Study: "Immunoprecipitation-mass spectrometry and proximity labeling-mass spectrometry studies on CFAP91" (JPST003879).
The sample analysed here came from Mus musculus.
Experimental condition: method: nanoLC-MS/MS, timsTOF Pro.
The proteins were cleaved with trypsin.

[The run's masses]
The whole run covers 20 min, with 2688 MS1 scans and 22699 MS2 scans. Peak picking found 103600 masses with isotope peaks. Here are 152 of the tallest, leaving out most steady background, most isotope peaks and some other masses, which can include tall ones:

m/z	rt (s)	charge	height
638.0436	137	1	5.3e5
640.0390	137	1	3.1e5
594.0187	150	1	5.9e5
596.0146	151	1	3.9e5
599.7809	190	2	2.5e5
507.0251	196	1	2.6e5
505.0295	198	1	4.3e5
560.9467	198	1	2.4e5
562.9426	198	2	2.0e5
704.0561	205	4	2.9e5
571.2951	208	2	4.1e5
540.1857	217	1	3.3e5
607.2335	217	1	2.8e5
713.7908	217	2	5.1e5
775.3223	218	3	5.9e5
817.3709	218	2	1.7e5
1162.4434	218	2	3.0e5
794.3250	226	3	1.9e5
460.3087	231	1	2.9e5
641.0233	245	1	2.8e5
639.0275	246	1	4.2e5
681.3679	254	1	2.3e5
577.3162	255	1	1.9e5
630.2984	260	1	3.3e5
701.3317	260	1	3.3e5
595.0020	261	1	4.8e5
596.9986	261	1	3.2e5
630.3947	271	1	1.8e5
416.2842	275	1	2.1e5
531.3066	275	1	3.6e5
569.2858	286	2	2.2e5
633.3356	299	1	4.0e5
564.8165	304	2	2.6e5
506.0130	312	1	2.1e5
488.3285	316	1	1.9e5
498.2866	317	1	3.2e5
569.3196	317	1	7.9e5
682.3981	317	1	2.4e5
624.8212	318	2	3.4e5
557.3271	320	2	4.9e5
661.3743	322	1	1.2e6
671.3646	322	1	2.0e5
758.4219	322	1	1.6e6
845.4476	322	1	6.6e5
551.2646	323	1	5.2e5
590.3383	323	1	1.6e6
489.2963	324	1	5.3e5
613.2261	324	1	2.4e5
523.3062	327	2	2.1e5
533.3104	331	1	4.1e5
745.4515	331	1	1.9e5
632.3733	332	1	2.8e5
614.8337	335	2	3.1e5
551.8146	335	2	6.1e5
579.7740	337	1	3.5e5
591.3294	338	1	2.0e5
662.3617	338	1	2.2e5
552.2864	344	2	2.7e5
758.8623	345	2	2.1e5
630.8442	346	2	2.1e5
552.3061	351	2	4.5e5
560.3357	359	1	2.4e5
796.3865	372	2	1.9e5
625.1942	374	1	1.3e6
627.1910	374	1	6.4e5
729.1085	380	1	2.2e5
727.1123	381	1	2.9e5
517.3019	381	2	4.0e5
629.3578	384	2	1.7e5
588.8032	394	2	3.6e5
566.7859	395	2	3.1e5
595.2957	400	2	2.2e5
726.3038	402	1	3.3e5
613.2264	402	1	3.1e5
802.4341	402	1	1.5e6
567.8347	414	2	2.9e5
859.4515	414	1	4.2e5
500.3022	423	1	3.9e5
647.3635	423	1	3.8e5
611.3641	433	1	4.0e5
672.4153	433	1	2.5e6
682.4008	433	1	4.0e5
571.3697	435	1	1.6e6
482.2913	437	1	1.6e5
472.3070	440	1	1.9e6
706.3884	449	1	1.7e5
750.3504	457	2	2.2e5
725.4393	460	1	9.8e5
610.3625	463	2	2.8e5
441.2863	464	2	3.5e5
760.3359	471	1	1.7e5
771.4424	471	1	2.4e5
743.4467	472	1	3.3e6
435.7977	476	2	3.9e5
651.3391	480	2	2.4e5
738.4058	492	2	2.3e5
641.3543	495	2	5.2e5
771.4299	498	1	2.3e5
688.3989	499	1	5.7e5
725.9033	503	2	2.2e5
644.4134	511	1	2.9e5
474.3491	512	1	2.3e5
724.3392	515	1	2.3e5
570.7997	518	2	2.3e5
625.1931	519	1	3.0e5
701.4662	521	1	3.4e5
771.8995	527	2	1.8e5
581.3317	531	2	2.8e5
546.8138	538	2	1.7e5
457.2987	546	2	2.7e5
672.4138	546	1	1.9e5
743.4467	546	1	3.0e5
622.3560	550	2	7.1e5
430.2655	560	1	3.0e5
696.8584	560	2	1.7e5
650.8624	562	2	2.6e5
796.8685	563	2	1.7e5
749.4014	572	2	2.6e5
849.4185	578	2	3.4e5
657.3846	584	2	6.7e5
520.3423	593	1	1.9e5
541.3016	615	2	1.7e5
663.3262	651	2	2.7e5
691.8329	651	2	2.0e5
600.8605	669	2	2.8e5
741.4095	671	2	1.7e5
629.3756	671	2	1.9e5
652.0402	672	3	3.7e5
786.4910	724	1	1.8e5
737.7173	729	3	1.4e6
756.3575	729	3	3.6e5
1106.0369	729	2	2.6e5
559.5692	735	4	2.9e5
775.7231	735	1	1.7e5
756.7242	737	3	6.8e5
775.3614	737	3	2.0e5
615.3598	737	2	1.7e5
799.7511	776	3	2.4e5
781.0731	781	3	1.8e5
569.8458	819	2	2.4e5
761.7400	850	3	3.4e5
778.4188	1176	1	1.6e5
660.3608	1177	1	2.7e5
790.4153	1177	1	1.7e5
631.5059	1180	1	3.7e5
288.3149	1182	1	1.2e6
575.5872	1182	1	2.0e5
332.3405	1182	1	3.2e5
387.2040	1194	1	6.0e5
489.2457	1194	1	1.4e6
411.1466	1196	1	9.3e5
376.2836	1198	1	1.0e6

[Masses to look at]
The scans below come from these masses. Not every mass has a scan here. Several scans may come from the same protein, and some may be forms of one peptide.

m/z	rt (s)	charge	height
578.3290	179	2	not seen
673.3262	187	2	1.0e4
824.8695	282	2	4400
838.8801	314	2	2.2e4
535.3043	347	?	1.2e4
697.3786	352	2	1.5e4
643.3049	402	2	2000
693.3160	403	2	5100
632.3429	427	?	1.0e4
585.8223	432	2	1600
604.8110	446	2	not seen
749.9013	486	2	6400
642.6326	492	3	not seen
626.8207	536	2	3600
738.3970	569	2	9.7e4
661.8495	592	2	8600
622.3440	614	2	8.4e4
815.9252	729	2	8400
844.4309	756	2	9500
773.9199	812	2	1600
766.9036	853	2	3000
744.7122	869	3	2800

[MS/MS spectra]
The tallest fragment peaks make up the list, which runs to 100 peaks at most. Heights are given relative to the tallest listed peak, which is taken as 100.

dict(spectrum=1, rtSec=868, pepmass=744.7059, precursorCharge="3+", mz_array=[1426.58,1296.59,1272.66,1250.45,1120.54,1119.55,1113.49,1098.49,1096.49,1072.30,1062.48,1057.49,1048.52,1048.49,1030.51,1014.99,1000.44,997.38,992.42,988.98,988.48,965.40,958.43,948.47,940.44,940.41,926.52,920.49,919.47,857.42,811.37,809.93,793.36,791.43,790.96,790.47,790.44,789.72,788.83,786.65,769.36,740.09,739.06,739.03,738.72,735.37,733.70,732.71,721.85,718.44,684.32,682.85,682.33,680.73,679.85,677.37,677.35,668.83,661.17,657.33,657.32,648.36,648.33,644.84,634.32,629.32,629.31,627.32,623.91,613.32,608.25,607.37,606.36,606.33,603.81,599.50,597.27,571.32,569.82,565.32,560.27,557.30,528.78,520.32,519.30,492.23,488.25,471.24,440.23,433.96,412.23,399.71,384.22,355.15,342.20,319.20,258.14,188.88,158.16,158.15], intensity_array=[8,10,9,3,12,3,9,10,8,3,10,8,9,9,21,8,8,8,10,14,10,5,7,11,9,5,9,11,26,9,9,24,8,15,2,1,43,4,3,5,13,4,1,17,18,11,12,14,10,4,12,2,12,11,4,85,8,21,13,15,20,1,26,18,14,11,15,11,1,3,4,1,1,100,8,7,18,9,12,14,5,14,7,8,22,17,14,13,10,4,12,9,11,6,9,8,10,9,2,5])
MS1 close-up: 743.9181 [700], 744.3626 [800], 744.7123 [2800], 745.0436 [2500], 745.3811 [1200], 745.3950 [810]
Fragment assignments: 606.33 is y6; 677.35 is y7; 790.44 is y8; 919.47 is y9; 1048.52 is y10; 1119.55 is y11; 809.93 is y15 2+; 988.48 is y18 2+; 657.32 is b11 2+; 721.85 is b12 2+; 857.42 is b15 2+; 1030.51 is y10-H2O; 1014.99 is y19-H2O 2+; 1296.59 is b11-NH3; 769.36 is b13-H2O 2+; 948.47 is b17-H2O 2+; 739.03 is precursor-NH3 3+; 988.98 is y18 2+ isotope
Proposed sequence: (+57.02)-QADLEKEELAEELASSLSGR (35%)
Source protein: Myosin-11 (Myh11, O08638), if the peptide is right

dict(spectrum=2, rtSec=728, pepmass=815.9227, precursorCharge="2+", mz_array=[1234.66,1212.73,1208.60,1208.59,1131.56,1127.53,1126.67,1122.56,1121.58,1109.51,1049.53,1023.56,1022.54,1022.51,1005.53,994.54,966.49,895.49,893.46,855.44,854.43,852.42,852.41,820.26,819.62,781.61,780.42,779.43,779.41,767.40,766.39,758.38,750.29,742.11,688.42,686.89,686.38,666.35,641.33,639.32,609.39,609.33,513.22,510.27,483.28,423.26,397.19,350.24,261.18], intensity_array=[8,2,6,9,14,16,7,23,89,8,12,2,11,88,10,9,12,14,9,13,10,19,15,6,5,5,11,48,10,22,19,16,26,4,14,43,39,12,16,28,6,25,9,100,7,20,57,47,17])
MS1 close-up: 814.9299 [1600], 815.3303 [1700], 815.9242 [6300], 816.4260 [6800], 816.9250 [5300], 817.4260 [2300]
Fragment assignments: 639.32 is y5; 852.42 is y7; 1022.51 is y9; 1121.58 is y10; 1234.66 is y11; 686.38 is y12 2+; 766.39 is y13 2+; 666.35 is b6; 779.41 is b7; 893.46 is b8; 1208.60 is b11; 609.33 is y11-NH3 2+; 686.89 is y12 2+ isotope
Proposed sequence: VC(+57.02)HLVGINVTDFTR (99%)
Source protein: Myosin-11 (Myh11, O08638)

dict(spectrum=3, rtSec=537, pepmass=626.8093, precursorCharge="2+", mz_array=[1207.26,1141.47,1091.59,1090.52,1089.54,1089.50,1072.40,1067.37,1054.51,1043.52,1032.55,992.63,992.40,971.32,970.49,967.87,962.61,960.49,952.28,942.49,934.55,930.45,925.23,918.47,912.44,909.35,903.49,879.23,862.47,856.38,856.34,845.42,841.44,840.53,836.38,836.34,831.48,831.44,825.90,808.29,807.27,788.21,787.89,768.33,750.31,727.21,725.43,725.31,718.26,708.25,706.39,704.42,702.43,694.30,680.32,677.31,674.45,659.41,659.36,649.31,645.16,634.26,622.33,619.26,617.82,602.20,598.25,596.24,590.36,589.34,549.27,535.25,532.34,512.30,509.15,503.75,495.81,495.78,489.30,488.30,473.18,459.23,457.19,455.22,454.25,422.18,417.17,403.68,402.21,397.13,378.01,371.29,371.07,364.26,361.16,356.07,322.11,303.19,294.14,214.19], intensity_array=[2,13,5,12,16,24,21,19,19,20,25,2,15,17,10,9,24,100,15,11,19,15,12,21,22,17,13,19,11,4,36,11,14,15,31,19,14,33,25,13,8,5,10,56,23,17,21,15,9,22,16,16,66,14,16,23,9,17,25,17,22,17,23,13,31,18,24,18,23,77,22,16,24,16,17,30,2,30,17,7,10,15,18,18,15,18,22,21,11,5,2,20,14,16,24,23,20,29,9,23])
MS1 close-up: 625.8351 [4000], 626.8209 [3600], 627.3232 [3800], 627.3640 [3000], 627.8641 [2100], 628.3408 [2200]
Fragment assignments: 589.34 is y5; 831.44 is y7; 960.49 is y8; 1089.54 is y9; 836.38 is b7; 942.49 is y8-H2O
Proposed sequence: YEEEITALER (90%)
Source protein: Protein kintoun (Dnaaf2, Q8BPI1)

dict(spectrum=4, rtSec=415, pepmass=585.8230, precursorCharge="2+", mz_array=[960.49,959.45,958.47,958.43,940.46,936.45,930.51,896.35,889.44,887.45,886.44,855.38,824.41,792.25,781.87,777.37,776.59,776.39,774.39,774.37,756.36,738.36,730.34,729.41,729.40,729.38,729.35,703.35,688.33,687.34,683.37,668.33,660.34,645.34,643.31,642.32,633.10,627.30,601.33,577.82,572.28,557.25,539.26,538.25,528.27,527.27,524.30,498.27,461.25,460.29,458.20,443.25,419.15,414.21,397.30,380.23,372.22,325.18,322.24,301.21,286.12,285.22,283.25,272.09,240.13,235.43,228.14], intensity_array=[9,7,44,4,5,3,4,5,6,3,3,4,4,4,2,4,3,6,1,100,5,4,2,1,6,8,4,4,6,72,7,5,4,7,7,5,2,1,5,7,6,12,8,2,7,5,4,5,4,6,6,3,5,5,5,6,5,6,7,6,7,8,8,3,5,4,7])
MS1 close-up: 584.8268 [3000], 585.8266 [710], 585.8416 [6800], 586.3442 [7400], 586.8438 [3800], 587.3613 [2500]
Fragment assignments: 687.34 is y5; 774.37 is y6; 887.45 is y7; 958.47 is y8; 756.36 is y6-H2O; 940.46 is y8-H2O
Proposed sequence: VLAISPE(+57.02)EQK (20%); alternatively VLAISPEE(+57.02)QK (20%)
The peaks do not settle the modification site.
Source protein: Unconventional myosin-XVIIIa (Myo18a, Q9JMH9), if the peptide is right

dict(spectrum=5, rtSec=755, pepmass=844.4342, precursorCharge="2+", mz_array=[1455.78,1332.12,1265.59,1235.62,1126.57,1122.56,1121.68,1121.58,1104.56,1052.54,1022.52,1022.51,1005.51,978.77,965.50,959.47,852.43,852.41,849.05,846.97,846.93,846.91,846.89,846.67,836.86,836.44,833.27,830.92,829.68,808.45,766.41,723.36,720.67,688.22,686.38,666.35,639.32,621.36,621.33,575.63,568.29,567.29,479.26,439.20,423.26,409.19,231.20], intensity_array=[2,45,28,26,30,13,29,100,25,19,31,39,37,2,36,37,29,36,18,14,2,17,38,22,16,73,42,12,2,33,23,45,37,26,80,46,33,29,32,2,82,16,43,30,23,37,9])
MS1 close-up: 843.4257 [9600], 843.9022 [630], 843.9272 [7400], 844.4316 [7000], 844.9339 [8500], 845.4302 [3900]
Fragment assignments: 639.32 is y5; 852.43 is y7; 965.50 is y8; 1022.52 is y9; 1121.58 is y10; 686.38 is y12 2+; 666.35 is b5; 723.36 is b6; 836.44 is b7; 1005.51 is y9-NH3; 1104.56 is y10-NH3; 567.29 is b10-NH3 2+; 808.45 is a7
Proposed sequence: (+57.02)-VC(+57.02)HLVGINVTDFTR (30%)
Source protein: Myosin-11 (Myh11, O08638), if the peptide is right

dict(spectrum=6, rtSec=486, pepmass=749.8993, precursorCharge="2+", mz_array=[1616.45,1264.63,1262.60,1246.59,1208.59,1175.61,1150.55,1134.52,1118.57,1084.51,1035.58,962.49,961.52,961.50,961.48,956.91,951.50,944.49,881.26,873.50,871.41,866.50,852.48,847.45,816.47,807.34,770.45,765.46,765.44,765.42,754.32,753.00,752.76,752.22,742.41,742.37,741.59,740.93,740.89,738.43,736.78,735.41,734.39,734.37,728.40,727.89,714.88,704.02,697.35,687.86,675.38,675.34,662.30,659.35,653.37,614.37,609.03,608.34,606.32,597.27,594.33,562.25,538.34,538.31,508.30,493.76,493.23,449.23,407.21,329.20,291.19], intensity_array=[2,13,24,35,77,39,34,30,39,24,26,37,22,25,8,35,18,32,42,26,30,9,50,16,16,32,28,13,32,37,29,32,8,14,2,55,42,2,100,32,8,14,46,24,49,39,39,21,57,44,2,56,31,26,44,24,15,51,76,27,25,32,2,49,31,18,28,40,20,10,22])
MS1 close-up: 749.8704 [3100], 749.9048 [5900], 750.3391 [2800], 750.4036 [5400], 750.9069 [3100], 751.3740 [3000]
Fragment assignments: 493.23 is y4; 606.32 is y5; 734.37 is y6; 847.45 is y7; 961.50 is y8; 1175.61 is y10; 765.42 is b7; 740.89 is precursor-H2O 2+
Proposed sequence: HVSTLNIQLSD(+57.02)SK (40%)
Source protein: Myosin-11 (Myh11, O08638), if the peptide is right

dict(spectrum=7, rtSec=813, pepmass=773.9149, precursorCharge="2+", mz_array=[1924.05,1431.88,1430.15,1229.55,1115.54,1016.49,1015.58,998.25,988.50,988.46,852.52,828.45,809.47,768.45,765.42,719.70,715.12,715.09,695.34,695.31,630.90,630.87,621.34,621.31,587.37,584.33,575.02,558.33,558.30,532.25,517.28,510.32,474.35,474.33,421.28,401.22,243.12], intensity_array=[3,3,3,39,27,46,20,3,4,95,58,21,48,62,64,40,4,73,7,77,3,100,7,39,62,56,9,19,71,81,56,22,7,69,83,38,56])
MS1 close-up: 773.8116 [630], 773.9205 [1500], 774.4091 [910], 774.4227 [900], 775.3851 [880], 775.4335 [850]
Fragment assignments: 852.52 is y8; 1015.58 is y9; 695.31 is b6; 1016.49 is b9; 1115.54 is b10; 765.42 is precursor-NH3 2+
Proposed sequence: SAELMYLHAVLATK (90%)
Source protein: Tetratricopeptide repeat protein 21B (Ttc21b, Q0HA38)

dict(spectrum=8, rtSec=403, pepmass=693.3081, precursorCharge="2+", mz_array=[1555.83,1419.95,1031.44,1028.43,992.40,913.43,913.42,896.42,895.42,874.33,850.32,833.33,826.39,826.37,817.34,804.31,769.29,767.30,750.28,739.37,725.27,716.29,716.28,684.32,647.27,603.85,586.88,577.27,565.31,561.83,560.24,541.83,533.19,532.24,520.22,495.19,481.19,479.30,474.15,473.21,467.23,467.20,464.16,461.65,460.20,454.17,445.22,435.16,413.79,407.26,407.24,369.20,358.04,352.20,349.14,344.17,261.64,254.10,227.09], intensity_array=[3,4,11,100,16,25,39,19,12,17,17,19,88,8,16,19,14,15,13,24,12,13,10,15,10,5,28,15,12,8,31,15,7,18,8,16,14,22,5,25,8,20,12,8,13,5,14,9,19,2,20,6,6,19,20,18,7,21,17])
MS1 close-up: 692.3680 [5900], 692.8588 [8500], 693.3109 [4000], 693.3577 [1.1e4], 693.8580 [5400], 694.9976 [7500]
Fragment assignments: 739.37 is y7; 826.39 is y8; 913.42 is y9; 1028.43 is y10; 473.21 is b5; 560.24 is b6; 647.27 is b7; 895.42 is y9-H2O; 817.34 is b9-H2O; 460.20 is b10-NH3 2+; 684.32 is precursor-H2O 2+
Proposed sequence: RGSGDSSTSTSTSR (90%)
Source protein: Transmembrane protein 121B (Tmem121b, Q99MX7)

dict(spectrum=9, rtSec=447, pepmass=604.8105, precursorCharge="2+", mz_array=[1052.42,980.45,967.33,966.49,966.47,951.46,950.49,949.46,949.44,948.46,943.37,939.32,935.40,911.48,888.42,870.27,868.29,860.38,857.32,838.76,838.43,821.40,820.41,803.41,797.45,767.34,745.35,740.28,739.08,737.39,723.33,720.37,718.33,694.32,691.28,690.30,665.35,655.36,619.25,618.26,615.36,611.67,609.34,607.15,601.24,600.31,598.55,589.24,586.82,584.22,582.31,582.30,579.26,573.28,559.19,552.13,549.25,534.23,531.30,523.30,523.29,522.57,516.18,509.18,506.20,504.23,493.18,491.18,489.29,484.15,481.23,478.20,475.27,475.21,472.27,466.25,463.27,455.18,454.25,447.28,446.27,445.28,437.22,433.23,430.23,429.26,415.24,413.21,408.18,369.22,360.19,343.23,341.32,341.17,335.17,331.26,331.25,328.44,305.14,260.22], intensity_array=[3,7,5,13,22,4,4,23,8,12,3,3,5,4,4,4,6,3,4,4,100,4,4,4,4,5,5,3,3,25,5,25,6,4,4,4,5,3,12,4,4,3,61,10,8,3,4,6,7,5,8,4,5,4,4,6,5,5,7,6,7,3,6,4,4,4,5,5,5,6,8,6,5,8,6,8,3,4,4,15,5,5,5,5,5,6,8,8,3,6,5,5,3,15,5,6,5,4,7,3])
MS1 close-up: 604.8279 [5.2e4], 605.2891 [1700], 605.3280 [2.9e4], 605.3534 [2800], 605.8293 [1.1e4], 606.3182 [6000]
Fragment assignments: 446.27 is y4; 609.34 is y5; 737.39 is y6; 838.43 is y7; 966.49 is y8; 600.31 is b5; 949.44 is b8; 720.37 is y6-NH3; 360.19 is y6-H2O 2+; 820.41 is y7-H2O; 821.40 is y7-NH3; 948.46 is y8-H2O; 949.46 is y8-NH3; 531.30 is y9-H2O 2+; 582.30 is b5-H2O; 745.35 is b6-H2O; 860.38 is b7-H2O; 478.20 is internal QYDA
Proposed sequence: ELQTQYDALK (99%)
Source protein: Unconventional myosin-XVIIIa (Myo18a, Q9JMH9)

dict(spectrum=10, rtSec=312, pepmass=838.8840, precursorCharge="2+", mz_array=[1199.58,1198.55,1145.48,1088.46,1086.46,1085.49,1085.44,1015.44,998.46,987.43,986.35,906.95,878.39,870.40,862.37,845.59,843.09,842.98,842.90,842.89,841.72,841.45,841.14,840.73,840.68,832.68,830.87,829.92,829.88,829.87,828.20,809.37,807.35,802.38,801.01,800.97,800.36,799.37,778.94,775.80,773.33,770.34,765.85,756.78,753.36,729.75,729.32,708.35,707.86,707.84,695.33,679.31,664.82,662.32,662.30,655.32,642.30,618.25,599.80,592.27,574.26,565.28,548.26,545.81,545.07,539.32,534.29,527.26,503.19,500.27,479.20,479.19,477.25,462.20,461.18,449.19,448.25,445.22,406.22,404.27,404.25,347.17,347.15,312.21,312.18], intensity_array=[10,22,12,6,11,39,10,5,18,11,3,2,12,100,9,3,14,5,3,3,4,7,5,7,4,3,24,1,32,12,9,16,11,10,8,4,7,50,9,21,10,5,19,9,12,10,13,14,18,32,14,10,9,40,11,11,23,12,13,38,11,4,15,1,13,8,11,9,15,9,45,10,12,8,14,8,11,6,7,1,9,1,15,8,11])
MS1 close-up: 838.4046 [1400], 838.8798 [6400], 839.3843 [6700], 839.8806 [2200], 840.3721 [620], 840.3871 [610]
Fragment assignments: 662.32 is y5; 799.37 is y6; 870.40 is y7; 998.46 is y8; 1085.49 is y9; 599.80 is y10 2+; 707.84 is y12 2+; 679.31 is b6; 807.35 is b7; 878.39 is b8; 1015.44 is b9; 655.32 is y11-H2O 2+; 829.87 is precursor-H2O 2+
Proposed sequence: FDSELSQAHEETQR (99%)
Source protein: Unconventional myosin-XVIIIa (Myo18a, Q9JMH9)

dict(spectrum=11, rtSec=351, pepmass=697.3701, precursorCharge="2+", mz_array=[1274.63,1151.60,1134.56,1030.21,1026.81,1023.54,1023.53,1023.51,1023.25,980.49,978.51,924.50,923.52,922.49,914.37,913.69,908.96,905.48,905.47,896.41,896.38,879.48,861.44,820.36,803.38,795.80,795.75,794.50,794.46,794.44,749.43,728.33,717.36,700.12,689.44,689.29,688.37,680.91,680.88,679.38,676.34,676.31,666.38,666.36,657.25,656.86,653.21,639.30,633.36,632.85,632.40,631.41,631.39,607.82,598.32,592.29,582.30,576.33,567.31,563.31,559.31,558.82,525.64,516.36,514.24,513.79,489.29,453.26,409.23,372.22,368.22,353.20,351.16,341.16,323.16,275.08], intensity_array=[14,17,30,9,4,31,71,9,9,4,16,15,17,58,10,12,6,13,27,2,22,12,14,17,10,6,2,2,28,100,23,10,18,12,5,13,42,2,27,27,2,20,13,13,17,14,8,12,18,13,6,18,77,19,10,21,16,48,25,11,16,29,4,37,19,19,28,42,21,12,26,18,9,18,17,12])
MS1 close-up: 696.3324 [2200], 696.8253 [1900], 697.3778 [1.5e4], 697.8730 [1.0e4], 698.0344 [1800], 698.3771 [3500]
Compared with scan 9, this peptide measures about 185.12 Da heavier. Shifted by that mass: scan 9's y4 to 631.39 (y5 here), y5 to 794.44 (y6 here), y6 to 922.49 (y7 here), y7 to 1023.54 (y8 here), y8 to 1151.60 (y9 here).
Fragment assignments: 631.39 is y5; 794.44 is y6; 922.49 is y7; 1023.54 is y8; 1151.60 is y9; 632.85 is y10 2+; 905.47 is y7-NH3; 1134.56 is y9-NH3; 567.31 is y9-H2O 2+; 582.30 is b5-H2O; 688.37 is precursor-H2O 2+
Proposed sequence: ELQTQYD(+57.02)ALKK (55%); alternatively ELQTQYDALK(+57.02)K (15%)
The peaks do not settle the modification site.
Source protein: Unconventional myosin-XVIIIa (Myo18a, Q9JMH9), if the peptide is right

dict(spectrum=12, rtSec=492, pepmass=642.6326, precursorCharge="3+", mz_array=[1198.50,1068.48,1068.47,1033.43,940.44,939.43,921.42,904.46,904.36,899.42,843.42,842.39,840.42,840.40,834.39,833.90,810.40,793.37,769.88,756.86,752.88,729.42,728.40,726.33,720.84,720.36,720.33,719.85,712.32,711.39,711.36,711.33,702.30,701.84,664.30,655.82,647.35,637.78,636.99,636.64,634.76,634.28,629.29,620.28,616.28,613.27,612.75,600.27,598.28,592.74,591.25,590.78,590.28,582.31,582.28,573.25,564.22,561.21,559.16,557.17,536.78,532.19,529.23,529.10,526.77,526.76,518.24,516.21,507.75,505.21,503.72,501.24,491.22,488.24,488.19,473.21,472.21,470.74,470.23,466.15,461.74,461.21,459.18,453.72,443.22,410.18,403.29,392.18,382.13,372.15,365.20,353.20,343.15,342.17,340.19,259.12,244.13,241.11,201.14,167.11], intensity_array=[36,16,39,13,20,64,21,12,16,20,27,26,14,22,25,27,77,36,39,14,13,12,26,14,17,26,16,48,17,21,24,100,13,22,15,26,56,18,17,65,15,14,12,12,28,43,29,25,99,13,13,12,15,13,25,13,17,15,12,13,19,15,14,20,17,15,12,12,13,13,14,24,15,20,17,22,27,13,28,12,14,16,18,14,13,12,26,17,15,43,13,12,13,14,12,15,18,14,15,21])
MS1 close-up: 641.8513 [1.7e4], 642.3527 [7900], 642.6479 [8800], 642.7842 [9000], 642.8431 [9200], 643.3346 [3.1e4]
Fragment assignments: 647.35 is y5; 810.40 is y6; 939.43 is y7; 470.23 is y7 2+; 1068.48 is y8; 655.82 is y10 2+; 719.85 is y11 2+; 833.90 is y13 2+; 899.42 is y14 2+; 616.28 is b5; 793.37 is y6-NH3; 921.42 is y7-H2O; 461.21 is y7-H2O 2+; 711.33 is y11-NH3 2+; 598.28 is b5-H2O; 711.36 is b6-H2O; 712.32 is b6-NH3; 840.40 is b7-H2O; 636.64 is precursor-H2O 3+
Proposed sequence: QMEVQLEEEYEDKQK (95%)
Source protein: Unconventional myosin-XVIIIa (Myo18a, Q9JMH9)

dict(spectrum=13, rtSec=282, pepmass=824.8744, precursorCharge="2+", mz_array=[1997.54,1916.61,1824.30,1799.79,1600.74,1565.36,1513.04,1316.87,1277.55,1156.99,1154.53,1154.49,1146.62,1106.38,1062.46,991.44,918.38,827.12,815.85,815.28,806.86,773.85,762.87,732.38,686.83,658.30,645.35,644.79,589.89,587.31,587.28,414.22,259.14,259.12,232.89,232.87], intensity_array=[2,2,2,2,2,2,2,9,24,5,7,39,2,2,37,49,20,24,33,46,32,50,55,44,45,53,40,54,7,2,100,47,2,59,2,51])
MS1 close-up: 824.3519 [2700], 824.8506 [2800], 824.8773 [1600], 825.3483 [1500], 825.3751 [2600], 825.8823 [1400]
Fragment assignments: 732.38 is y7; 991.44 is y10; 1277.55 is y13; 587.28 is b5; 658.30 is b6; 686.83 is y14-H2O 2+
Proposed sequence: EELSQAGDSSNEAVGR (90%)
Source protein: Ankyrin repeat and IBR domain-containing protein 1 (Ankib1, Q6ZPS6)

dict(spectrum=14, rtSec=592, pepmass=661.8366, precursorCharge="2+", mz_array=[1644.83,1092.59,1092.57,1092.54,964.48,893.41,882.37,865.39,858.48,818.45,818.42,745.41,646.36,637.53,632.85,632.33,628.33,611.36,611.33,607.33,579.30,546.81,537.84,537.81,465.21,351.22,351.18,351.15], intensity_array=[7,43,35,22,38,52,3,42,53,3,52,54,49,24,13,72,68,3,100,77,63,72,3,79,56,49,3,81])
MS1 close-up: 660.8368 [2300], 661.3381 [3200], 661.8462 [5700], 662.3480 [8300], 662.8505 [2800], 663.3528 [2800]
Fragment assignments: 632.33 is y5; 745.41 is y6; 546.81 is y9 2+; 611.33 is y10 2+; 465.21 is b4
Proposed sequence: TEFSIIH(+57.02)YAGK (35%)
Source protein: Myosin-11 (Myh11, O08638), if the peptide is right

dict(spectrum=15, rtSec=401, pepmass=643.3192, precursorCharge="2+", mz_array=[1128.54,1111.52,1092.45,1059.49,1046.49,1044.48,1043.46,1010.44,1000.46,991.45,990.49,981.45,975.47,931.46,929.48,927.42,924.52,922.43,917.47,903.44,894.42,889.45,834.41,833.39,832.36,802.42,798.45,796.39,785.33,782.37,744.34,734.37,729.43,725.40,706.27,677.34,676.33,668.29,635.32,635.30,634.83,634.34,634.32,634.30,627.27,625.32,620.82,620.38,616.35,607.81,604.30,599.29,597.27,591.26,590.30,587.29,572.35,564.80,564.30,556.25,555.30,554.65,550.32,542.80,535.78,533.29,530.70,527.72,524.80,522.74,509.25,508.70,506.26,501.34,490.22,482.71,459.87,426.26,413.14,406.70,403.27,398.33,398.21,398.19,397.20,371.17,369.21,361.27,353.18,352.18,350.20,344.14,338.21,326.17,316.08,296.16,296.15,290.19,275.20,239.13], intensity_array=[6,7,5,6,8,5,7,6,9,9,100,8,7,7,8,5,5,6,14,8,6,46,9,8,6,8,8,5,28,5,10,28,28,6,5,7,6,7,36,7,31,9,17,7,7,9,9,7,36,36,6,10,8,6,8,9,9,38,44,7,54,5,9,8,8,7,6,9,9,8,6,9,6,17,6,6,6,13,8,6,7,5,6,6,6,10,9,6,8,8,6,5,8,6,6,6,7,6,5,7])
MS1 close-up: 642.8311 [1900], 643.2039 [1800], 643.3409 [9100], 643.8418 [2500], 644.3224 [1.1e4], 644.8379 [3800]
Fragment assignments: 616.35 is y6; 729.43 is y7; 889.45 is y8; 990.49 is y9; 564.30 is y10 2+; 785.33 is b7; 1111.52 is b11; 599.29 is y11-NH3 2+; 634.32 is precursor-H2O 2+
Proposed sequence: ASHTC(+57.02)LDVIGGR (99%)
Source protein: Beta-gamma crystallin domain containing 3 (Crybg3, A0A338P6N4)

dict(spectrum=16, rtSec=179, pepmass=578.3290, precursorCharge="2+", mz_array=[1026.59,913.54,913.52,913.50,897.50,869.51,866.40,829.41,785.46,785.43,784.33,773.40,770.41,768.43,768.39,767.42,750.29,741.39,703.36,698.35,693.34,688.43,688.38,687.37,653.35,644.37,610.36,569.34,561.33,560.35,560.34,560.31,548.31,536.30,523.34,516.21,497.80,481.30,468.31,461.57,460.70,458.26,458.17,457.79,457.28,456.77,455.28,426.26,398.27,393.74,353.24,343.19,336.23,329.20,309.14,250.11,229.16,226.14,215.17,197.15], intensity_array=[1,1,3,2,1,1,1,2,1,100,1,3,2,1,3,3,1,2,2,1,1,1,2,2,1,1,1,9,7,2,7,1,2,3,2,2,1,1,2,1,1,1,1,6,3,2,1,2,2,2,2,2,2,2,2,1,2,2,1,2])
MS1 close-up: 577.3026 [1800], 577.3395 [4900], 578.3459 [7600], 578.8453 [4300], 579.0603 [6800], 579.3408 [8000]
Fragment assignments: 560.31 is y5; 688.38 is y6; 785.43 is y7; 913.52 is y8; 767.42 is y7-H2O; 768.39 is y7-NH3
Proposed sequence: ELKPQTVQGR (99%)
Source protein: Tetratricopeptide repeat protein 21B (Ttc21b, Q0HA38)

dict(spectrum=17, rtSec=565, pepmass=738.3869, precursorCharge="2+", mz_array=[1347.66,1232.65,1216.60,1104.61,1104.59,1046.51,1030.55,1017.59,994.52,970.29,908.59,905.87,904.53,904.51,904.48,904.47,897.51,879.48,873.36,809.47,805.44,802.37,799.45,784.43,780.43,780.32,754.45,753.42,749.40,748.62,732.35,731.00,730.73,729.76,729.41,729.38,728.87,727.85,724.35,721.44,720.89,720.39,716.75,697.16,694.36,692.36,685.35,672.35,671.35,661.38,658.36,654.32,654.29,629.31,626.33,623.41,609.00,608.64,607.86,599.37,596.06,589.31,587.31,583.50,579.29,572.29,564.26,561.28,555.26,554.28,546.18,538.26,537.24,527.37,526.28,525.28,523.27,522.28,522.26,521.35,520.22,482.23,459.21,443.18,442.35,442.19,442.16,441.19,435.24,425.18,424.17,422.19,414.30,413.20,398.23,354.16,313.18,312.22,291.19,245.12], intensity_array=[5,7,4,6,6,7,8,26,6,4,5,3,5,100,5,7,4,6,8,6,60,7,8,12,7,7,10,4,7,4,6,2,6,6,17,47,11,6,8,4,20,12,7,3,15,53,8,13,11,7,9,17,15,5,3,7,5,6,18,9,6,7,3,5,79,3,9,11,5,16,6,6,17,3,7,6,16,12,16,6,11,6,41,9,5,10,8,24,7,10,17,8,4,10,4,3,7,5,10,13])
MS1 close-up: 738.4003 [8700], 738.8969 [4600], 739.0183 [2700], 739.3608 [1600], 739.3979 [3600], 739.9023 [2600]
Fragment assignments: 522.26 is y6; 692.36 is y8; 805.44 is y9; 904.51 is y10; 1017.59 is y11; 1104.61 is y12; 671.35 is b6; 784.43 is b7; 897.51 is b8; 607.86 is y13-H2O 2+; 442.16 is b4-NH3; 654.32 is b6-NH3; 879.48 is b8-H2O; 729.38 is precursor-H2O 2+
Proposed sequence: QDQSIVLLGSSGSGK (99%)
Source protein: Unconventional myosin-XVIIIa (Myo18a, Q9JMH9)

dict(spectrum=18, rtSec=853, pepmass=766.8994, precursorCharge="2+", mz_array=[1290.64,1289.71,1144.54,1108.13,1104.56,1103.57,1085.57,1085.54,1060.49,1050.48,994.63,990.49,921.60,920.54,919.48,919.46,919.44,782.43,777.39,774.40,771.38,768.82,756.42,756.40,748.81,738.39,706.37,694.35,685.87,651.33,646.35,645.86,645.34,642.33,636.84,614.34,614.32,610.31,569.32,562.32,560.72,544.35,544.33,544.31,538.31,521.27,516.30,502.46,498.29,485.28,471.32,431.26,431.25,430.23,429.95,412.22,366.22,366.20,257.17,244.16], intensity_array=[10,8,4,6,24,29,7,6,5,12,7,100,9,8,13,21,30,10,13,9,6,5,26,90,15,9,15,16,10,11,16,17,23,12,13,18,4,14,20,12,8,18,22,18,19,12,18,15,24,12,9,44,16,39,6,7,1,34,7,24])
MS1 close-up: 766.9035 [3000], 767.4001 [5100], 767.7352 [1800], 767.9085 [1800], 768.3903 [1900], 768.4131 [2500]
Fragment assignments: 431.25 is y3; 544.33 is y4; 756.40 is y6; 919.48 is y7; 990.49 is y8; 1103.57 is y9; 645.34 is y10 2+; 614.32 is b6; 777.39 is b7; 642.33 is y5-NH3; 738.39 is y6-H2O; 1085.57 is y9-H2O; 636.84 is y10-NH3 2+; 685.87 is y11-H2O 2+
Proposed sequence: SGVWLAYPDIHFK (99%)
Source protein: Beta-gamma crystallin domain containing 3 (Crybg3, A0A338P6N4)

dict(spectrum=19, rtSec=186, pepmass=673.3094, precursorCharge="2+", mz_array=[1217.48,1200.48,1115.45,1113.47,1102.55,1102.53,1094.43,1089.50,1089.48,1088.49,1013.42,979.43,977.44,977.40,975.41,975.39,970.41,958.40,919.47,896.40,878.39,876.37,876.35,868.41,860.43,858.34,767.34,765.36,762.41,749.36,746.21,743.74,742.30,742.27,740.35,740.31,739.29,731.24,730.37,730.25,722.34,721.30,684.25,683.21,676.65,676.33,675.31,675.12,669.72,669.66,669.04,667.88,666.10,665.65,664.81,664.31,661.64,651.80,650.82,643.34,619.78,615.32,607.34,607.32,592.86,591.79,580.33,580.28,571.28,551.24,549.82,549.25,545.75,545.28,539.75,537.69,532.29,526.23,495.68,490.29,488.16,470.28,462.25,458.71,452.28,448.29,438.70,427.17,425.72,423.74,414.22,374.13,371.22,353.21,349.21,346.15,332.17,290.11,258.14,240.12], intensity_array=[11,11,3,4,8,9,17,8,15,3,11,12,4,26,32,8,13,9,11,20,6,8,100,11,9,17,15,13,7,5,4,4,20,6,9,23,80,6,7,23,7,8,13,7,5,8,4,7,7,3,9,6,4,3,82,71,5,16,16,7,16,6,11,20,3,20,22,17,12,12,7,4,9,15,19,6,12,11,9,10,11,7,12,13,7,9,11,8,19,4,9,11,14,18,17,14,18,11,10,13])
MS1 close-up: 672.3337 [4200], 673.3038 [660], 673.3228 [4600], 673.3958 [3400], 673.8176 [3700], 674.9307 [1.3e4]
Fragment assignments: 739.29 is y6; 876.35 is y7; 975.41 is y8; 1088.49 is y9; 580.28 is y10 2+; 607.32 is b5; 767.34 is b6; 896.40 is b7; 858.34 is y7-H2O; 958.40 is y8-NH3; 878.39 is b7-H2O; 979.43 is b8-H2O; 664.31 is precursor-H2O 2+; 664.81 is precursor-H2O 2+ isotope
Proposed sequence: (+57.02)-EALVHC(+57.02)ETDSK (80%); alternatively E(+57.02)ALVHC(+57.02)ETDSK (10%)
The peaks do not settle the modification site.
Source protein: Tetratricopeptide repeat protein 21B (Ttc21b, Q0HA38)

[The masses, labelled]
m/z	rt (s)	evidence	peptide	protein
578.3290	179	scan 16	ELKPQTVQGR	Ttc21b
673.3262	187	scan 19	(+57.02)-EALVHC(+57.02)ETDSK (site uncertain)	Ttc21b
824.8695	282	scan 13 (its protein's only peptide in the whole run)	EELSQAGDSSNEAVGR	Ankib1 (rests on one peptide)
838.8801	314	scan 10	FDSELSQAHEETQR	Myo18a
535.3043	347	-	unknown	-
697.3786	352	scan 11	ELQTQYD(+57.02)ALKK (uncertain)	Myo18a, if the peptide is right
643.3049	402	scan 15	ASHTC(+57.02)LDVIGGR	Crybg3
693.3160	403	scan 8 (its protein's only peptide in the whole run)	RGSGDSSTSTSTSR	Tmem121b (rests on one peptide)
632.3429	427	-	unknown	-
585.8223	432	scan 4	VLAISPE(+57.02)EQK (only a guess)	Myo18a, if the peptide is right
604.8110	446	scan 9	ELQTQYDALK	Myo18a
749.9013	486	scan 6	HVSTLNIQLSD(+57.02)SK (only a guess)	Myh11, if the peptide is right
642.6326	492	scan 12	QMEVQLEEEYEDKQK	Myo18a
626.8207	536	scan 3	YEEEITALER	Dnaaf2
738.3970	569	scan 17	QDQSIVLLGSSGSGK	Myo18a
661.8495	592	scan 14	TEFSIIH(+57.02)YAGK (only a guess)	Myh11, if the peptide is right
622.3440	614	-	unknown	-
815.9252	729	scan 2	VC(+57.02)HLVGINVTDFTR	Myh11
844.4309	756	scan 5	(+57.02)-VC(+57.02)HLVGINVTDFTR (only a guess)	Myh11, if the peptide is right
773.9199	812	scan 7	SAELMYLHAVLATK	Ttc21b
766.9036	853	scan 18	SGVWLAYPDIHFK	Crybg3
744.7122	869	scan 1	(+57.02)-QADLEKEELAEELASSLSGR (only a guess)	Myh11, if the peptide is right

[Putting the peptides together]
- Scans 7, 16 and 19: 3 peptides of Tetratricopeptide repeat protein 21B (Ttc21b, Q0HA38). These scans cover residues 394-407, 908-918 and 1109-1118 of its 1315 residues.
- Scans 9, 10, 12 and 17: 4 peptides of Unconventional myosin-XVIIIa (Myo18a, Q9JMH9). These scans cover residues 490-504, 1324-1333, 1459-1472 and 1606-1620 of its 2050 residues. Scans 4 and 11 may belong here too.
- Scans 15 and 18: 2 peptides of Beta-gamma crystallin domain containing 3 (Crybg3, A0A338P6N4). These scans cover residues 2408-2420 and 2871-2882 of its 2952 residues.